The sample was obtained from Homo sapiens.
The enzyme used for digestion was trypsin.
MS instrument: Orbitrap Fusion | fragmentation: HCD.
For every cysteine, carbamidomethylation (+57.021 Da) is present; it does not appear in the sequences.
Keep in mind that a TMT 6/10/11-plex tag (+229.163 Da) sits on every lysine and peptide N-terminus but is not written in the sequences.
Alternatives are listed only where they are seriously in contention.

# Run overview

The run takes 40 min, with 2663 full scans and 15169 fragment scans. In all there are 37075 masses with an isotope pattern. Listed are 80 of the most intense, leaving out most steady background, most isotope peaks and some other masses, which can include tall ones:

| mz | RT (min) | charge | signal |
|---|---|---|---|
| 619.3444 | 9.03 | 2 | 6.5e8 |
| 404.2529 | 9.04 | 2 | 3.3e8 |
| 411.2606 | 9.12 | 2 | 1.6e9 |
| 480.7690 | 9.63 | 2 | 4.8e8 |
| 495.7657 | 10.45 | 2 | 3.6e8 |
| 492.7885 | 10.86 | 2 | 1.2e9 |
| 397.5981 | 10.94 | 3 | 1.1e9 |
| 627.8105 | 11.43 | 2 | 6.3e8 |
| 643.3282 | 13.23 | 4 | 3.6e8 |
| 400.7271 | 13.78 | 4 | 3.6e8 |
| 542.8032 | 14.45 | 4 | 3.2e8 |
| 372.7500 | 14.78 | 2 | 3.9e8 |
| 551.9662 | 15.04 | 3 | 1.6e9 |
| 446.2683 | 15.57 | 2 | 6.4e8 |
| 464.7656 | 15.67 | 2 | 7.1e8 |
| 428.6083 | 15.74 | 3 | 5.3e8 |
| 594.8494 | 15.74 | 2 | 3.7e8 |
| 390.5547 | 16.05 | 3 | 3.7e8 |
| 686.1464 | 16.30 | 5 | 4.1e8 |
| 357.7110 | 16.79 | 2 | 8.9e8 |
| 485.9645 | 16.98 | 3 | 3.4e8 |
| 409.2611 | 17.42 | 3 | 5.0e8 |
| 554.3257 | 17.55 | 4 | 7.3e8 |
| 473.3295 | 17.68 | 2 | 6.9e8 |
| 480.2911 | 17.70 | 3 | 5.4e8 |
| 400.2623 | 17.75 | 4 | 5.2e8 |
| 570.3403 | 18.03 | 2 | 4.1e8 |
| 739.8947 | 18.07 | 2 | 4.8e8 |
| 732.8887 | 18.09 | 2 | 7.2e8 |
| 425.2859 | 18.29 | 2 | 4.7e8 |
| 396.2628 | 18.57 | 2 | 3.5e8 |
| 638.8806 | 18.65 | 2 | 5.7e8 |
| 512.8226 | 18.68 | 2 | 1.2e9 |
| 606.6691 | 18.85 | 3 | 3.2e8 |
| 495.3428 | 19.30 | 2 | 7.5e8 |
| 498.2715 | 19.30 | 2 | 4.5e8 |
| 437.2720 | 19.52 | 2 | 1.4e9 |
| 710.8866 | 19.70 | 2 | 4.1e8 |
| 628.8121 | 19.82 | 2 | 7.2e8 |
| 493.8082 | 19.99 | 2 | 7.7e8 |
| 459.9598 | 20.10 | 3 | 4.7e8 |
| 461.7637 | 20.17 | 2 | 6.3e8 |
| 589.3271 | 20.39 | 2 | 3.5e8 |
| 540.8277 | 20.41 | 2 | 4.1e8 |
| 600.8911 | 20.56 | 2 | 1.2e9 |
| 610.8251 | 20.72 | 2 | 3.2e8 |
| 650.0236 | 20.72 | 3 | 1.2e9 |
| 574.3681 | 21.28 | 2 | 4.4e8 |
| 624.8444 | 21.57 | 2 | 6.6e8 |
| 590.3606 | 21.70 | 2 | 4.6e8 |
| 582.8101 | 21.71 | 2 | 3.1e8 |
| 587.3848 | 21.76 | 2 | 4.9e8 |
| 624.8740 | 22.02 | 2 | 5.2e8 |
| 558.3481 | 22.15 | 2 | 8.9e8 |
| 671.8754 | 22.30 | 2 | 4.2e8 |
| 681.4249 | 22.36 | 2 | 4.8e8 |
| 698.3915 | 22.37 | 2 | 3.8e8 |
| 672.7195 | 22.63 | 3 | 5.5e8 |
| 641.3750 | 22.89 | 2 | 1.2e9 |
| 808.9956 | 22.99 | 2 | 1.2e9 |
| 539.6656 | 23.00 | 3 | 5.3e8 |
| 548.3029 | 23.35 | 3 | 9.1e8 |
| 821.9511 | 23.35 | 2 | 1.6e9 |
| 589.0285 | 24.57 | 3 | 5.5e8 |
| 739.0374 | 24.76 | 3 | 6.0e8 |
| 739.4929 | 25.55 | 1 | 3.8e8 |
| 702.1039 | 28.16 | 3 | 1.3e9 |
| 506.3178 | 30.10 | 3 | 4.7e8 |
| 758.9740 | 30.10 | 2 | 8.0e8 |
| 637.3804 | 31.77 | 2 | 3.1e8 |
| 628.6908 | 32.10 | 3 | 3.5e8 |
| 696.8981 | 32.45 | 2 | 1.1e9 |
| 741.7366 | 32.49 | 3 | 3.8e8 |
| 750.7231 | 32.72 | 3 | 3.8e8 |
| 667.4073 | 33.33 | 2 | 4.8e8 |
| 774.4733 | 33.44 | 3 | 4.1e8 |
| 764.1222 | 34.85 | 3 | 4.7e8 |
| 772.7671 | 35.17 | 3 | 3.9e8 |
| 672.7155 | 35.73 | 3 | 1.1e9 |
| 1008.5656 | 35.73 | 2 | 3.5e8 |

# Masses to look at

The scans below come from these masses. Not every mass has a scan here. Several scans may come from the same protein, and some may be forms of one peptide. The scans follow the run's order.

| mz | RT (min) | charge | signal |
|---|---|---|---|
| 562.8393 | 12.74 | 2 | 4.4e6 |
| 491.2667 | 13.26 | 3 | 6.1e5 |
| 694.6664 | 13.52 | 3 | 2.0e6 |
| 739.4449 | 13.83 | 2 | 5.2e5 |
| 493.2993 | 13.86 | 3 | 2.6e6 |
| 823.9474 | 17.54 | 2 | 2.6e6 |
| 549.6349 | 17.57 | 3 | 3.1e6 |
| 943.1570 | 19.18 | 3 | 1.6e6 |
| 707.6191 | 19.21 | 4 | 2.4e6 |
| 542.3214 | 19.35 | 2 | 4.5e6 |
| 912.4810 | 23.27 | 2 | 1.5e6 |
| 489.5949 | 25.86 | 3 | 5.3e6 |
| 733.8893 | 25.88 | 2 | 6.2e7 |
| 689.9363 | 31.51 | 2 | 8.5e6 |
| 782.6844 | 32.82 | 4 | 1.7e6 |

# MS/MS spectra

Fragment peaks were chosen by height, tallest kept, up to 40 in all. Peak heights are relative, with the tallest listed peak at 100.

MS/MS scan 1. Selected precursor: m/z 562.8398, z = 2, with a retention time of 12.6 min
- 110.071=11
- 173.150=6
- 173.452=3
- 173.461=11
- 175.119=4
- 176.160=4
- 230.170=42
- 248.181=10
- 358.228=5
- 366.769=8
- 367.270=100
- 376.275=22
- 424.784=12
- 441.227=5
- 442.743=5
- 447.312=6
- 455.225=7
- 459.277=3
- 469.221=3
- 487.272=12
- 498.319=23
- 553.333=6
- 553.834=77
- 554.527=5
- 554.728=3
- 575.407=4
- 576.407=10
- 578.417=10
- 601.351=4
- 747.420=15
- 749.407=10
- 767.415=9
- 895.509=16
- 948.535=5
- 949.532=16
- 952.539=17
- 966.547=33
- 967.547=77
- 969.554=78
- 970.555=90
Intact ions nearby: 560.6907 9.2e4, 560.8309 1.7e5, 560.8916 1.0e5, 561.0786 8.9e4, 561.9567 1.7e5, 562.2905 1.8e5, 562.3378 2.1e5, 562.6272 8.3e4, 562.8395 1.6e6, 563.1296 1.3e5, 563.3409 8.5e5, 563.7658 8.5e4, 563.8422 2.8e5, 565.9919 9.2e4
Proposed peptide: none found

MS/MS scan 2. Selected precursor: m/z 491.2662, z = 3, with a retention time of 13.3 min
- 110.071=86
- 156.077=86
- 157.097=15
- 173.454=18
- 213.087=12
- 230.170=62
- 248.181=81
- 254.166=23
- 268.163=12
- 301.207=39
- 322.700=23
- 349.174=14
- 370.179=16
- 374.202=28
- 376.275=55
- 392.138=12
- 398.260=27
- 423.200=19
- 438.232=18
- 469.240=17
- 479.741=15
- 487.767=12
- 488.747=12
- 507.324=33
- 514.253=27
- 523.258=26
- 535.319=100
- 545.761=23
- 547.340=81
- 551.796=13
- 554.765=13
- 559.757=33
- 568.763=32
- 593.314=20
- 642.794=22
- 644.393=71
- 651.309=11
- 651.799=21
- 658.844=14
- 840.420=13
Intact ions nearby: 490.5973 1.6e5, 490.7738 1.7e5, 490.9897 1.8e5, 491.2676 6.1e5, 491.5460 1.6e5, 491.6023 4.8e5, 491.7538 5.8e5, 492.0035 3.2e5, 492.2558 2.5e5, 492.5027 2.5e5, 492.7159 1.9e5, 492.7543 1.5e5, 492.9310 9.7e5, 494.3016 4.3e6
Proposed peptide: APHPDQVQTLH (99%)
Fragment matches: {"110.071": "immonium H", "156.077": "y1+", "213.087": "internal PD", "230.170": "whole tag", "268.163": "b3++", "301.207": "b1+", "374.202": "b5++", "398.260": "b2+", "438.232": "b6++", "469.240": "y8++", "487.767": "b7++", "507.324": "a3+", "535.319": "b3+", "551.796": "b8++", "593.314": "b9-H2O++", "840.420": "y7+"}

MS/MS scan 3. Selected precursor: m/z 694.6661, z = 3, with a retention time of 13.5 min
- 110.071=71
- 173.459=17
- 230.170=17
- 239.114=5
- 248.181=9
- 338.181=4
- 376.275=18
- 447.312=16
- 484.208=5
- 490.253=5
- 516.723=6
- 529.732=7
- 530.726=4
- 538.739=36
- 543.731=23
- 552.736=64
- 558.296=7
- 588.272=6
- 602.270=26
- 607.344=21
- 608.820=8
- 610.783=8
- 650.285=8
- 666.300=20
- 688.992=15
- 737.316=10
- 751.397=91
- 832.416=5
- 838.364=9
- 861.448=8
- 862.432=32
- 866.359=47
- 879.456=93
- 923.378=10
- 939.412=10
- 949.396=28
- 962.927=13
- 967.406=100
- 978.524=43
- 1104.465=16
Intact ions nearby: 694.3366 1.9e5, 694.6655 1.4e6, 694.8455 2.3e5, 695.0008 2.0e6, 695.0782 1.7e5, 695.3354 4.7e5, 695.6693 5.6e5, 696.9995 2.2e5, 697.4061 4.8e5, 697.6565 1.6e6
Proposed peptide: MECSETHVQGSCAK (99%)
Fragment matches: {"110.071": "immonium H", "230.170": "whole tag", "239.114": "internal TH", "338.181": "internal THV", "376.275": "y1+", "447.312": "y2+", "490.253": "b2+", "543.731": "b7-H2O++", "552.736": "b7++", "558.296": "y8++", "602.270": "b8++", "607.344": "y3+", "608.820": "y9++", "650.285": "b3+", "666.300": "b9++", "688.992": "precursor-NH3+++", "737.316": "b4+", "751.397": "y5+", "838.364": "a5+", "861.448": "y6-H2O+", "862.432": "y6-NH3+", "866.359": "b5+", "879.456": "y6+", "939.412": "a6+", "949.396": "b6-H2O+", "967.406": "b6+", "978.524": "y7+", "1104.465": "b7+"}

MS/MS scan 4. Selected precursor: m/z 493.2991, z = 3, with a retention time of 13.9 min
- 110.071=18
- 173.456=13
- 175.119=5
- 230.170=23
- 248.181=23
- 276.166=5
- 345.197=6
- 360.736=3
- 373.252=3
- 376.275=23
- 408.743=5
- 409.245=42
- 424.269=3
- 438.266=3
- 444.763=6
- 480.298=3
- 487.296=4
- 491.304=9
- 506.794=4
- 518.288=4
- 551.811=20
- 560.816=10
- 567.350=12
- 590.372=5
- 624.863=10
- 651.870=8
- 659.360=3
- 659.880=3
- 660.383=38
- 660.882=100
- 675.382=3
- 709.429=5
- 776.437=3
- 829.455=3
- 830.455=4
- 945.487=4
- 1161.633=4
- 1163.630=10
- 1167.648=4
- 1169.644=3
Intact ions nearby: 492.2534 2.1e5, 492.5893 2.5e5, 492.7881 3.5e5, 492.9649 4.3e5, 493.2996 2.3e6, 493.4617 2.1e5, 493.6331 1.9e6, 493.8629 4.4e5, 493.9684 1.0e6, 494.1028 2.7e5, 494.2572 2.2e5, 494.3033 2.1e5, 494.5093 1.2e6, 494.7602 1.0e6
Proposed peptide: DKDAVDK (99%)
Fragment matches: {"230.170": "whole tag", "345.197": "b1+", "376.275": "y1+", "409.245": "b3++", "444.763": "b4++", "487.296": "precursor-H2O+++", "491.304": "y2+", "551.811": "b6++", "567.350": "y6++", "590.372": "y3+", "776.437": "y5+"}

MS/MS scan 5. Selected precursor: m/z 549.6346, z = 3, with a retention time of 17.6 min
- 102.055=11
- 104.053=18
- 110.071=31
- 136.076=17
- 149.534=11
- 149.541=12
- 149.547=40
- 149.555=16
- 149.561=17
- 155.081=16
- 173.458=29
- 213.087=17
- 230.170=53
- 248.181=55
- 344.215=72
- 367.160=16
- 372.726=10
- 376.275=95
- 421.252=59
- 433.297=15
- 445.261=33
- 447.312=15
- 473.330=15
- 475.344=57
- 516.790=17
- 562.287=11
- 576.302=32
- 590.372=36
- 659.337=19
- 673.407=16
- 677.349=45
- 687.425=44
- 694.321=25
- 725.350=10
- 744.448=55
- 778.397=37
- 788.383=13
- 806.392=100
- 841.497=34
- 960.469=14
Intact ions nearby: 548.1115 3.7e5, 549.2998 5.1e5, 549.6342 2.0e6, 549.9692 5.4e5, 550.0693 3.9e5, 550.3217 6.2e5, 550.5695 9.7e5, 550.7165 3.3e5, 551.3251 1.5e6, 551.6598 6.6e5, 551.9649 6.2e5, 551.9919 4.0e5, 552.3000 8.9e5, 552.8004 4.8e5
Proposed peptide: SQMTEPGPDVK (99%)
Fragment matches: {"102.055": "immonium E", "104.053": "immonium M", "155.081": "internal PG", "213.087": "internal PD", "230.170": "whole tag", "344.215": "y4++", "367.160": "internal PGPD", "372.726": "y5++", "376.275": "y1+", "421.252": "y6++", "445.261": "b2+", "475.344": "y2+", "576.302": "b3+", "590.372": "y3+", "659.337": "b4-H2O+", "677.349": "b4+", "687.425": "y4+", "744.448": "y5+", "778.397": "a5+", "788.383": "b5-H2O+", "806.392": "b5+", "841.497": "y6+", "960.469": "b7+"}

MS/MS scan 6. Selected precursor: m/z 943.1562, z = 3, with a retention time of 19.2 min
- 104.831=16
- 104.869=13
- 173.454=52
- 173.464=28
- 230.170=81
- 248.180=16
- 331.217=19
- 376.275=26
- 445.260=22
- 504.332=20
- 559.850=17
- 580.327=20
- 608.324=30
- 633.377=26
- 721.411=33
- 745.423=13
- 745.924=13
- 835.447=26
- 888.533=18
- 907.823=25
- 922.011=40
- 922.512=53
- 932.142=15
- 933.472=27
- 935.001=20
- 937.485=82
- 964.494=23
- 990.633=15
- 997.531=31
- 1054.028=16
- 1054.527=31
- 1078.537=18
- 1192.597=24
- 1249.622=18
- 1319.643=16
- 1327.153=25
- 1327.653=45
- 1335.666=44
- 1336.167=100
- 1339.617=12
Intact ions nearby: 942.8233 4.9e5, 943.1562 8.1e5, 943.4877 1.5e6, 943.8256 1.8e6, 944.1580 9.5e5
Proposed peptide: TNYINENMEQNEQKEQK (99%)
Fragment matches: {"230.170": "whole tag", "331.217": "b1+", "376.275": "y1+", "445.260": "b2+", "504.332": "y2+", "559.850": "y5++", "580.327": "a3+", "608.324": "b3+", "633.377": "y3+", "721.411": "b4+", "745.423": "y8++", "745.924": "y8++ iso1", "835.447": "b5+", "937.485": "precursor-NH3+++", "964.494": "b6+", "990.633": "y4+", "1054.028": "y13++", "1054.527": "y13++ iso1", "1078.537": "b7+"}

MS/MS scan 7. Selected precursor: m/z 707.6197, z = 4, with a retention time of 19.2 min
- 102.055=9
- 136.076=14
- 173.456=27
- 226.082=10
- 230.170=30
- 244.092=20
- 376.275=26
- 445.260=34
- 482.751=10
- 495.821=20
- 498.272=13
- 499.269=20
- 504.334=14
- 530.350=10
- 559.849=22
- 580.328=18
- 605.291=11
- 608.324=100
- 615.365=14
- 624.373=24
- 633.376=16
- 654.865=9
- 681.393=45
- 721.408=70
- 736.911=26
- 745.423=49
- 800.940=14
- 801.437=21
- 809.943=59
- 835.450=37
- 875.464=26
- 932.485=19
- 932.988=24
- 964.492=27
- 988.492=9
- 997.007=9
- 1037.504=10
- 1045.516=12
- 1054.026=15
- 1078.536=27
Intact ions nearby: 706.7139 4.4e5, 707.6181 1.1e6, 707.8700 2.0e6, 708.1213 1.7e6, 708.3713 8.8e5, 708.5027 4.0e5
The same neutral mass as scan 6, at another charge and at about the same time. The peaks in common include that scan's b6+, b7+, y1+, y2+, y3+, y5++, y8++ and y13++.
Proposed peptide: TNYINENMEQNEQKEQK (99%)
Fragment matches: {"102.055": "immonium E", "136.076": "immonium Y", "226.082": "internal NE-H2O", "230.170": "whole tag", "244.092": "internal NE", "376.275": "y1+", "445.260": "b2+", "495.821": "y4++", "504.334": "y2+", "559.849": "y5++", "580.328": "a3+", "608.324": "b3+", "615.365": "y3-H2O+", "624.373": "y6++", "633.376": "y3+", "681.393": "y7++", "721.408": "b4+", "736.911": "y8-NH3++", "745.423": "y8++", "800.940": "y9-H2O++", "801.437": "y9-NH3++", "809.943": "y9++", "835.450": "b5+", "875.464": "y10++", "932.485": "y11++", "932.988": "y11++ iso1", "964.492": "b6+", "988.492": "y12-NH3++", "997.007": "y12++", "1045.516": "y13-NH3++", "1054.026": "y13++", "1078.536": "b7+"}

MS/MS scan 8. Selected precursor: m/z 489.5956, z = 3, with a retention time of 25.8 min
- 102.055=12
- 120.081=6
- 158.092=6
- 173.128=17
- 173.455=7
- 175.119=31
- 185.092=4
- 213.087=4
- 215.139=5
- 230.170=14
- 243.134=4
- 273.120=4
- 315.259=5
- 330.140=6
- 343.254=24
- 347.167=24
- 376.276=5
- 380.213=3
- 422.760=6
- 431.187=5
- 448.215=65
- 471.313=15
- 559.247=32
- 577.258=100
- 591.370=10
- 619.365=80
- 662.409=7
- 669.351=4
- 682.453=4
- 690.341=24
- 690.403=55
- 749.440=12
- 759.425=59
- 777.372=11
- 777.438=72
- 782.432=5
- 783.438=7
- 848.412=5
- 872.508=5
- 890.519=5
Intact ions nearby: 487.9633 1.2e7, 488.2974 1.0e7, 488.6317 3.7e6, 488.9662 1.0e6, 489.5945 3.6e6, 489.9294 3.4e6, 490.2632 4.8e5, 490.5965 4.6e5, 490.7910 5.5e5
Proposed peptide: LFEASIETGDR (99%)
Fragment matches: {"102.055": "immonium E", "120.081": "immonium F", "158.092": "y1-NH3+", "175.119": "y1+", "215.139": "internal IE-CO", "230.170": "whole tag", "243.134": "internal IE", "273.120": "y2-NH3+", "315.259": "a1+", "330.140": "y3-NH3+", "343.254": "b1+", "347.167": "y3+", "431.187": "y4-NH3+", "448.215": "y4+", "559.247": "y5-H2O+", "577.258": "y5+", "591.370": "a3+", "619.365": "b3+", "662.409": "a4+", "690.341": "y6+", "690.403": "b4+", "749.440": "a5+", "759.425": "b5-H2O+", "777.372": "y7+", "777.438": "b5+", "848.412": "y8+", "872.508": "b6-H2O+", "890.519": "b6+"}

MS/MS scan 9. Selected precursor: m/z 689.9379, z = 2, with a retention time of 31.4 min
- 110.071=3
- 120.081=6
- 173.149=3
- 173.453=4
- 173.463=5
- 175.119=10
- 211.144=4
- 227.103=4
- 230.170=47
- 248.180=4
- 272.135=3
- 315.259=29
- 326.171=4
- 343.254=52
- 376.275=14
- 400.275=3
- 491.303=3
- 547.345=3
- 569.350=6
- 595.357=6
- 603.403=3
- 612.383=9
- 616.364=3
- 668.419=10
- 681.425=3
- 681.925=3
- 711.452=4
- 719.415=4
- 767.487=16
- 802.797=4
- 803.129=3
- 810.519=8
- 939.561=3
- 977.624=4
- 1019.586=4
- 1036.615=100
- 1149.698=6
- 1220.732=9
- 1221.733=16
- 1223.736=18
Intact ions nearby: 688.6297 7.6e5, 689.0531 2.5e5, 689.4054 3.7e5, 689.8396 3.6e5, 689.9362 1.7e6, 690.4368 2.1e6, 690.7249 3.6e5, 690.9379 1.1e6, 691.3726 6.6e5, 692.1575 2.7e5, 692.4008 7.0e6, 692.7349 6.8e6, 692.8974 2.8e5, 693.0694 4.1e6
Proposed peptide: LPEVVPLLNR (99%)
Fragment matches: {"175.119": "y1+", "211.144": "internal PL", "227.103": "internal PE", "230.170": "whole tag", "272.135": "y2-NH3+", "315.259": "a1+", "326.171": "internal PEV", "343.254": "b1+", "569.350": "b3+", "595.357": "y5-NH3+", "612.383": "y5+", "668.419": "b4+", "681.425": "precursor-NH3++", "681.925": "precursor-NH3++ iso1", "711.452": "y6+", "767.487": "b5+", "810.519": "y7+", "939.561": "y8+", "977.624": "b7+", "1019.586": "y9-NH3+", "1036.615": "y9+"}

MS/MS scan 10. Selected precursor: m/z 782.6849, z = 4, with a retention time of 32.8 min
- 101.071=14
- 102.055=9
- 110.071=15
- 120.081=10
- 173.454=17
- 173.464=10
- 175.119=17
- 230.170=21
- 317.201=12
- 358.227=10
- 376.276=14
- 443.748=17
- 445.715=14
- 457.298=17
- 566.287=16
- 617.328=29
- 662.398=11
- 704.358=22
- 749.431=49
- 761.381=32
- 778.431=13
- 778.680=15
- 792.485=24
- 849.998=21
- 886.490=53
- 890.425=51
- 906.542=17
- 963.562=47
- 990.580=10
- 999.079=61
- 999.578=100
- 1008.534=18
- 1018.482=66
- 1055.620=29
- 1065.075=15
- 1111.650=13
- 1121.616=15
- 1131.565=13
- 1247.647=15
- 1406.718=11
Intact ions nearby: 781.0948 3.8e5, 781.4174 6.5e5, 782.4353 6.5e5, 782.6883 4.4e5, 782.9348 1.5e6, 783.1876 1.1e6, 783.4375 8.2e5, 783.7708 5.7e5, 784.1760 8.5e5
Proposed peptide: QVCSGEQLANLDKNILHSFVQLR (99%)
Fragment matches: {"101.071": "immonium Q", "102.055": "immonium E", "110.071": "immonium H", "120.081": "immonium F", "175.119": "y1+", "230.170": "whole tag", "358.227": "b1+", "443.748": "y7++", "457.298": "b2+", "617.328": "b3+", "662.398": "y5+", "704.358": "b4+", "749.431": "y6+", "761.381": "b5+", "778.431": "precursor-NH3++++", "778.680": "precursor-NH3++++ iso1", "792.485": "y11++", "849.998": "y12++", "886.490": "y7+", "890.425": "b6+", "906.542": "y13++", "963.562": "y14++", "999.079": "y15++", "999.578": "y8+", "1008.534": "b14++", "1018.482": "b7+", "1055.620": "y16++", "1065.075": "b15++", "1121.616": "b16++", "1131.565": "b8+"}

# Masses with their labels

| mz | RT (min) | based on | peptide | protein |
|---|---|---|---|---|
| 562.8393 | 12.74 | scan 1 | no label | - |
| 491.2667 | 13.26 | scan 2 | APHPDQVQTLH | LRRC37B |
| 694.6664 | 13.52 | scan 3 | MECSETHVQGSCAK | LRRC37B |
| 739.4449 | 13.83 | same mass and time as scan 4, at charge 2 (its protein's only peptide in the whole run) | DKDAVDK | S100P (rests on one peptide) |
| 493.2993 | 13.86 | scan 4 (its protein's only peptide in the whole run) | DKDAVDK | S100P (rests on one peptide) |
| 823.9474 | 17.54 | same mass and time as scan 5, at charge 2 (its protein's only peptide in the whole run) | SQMTEPGPDVK | IMPACT (rests on one peptide) |
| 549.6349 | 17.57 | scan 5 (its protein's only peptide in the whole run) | SQMTEPGPDVK | IMPACT (rests on one peptide) |
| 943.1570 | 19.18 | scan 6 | TNYINENMEQNEQKEQK | LRRC37B |
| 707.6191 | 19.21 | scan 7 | TNYINENMEQNEQKEQK | LRRC37B |
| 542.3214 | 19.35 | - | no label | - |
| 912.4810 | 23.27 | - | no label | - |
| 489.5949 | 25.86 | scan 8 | LFEASIETGDR | LAP3 |
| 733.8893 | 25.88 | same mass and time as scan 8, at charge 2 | LFEASIETGDR | LAP3 |
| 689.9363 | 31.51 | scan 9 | LPEVVPLLNR | LRRC37B |
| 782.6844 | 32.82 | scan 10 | QVCSGEQLANLDKNILHSFVQLR | EXOC5 |

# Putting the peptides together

- Scans 2, 3, 6, 7 and 9: 4 peptides of Leucine-rich repeat-containing protein 37B (LRRC37B, Q96QE4). These scans cover residues 131-140, 472-482, 828-841 and 873-889 of its 947 residues.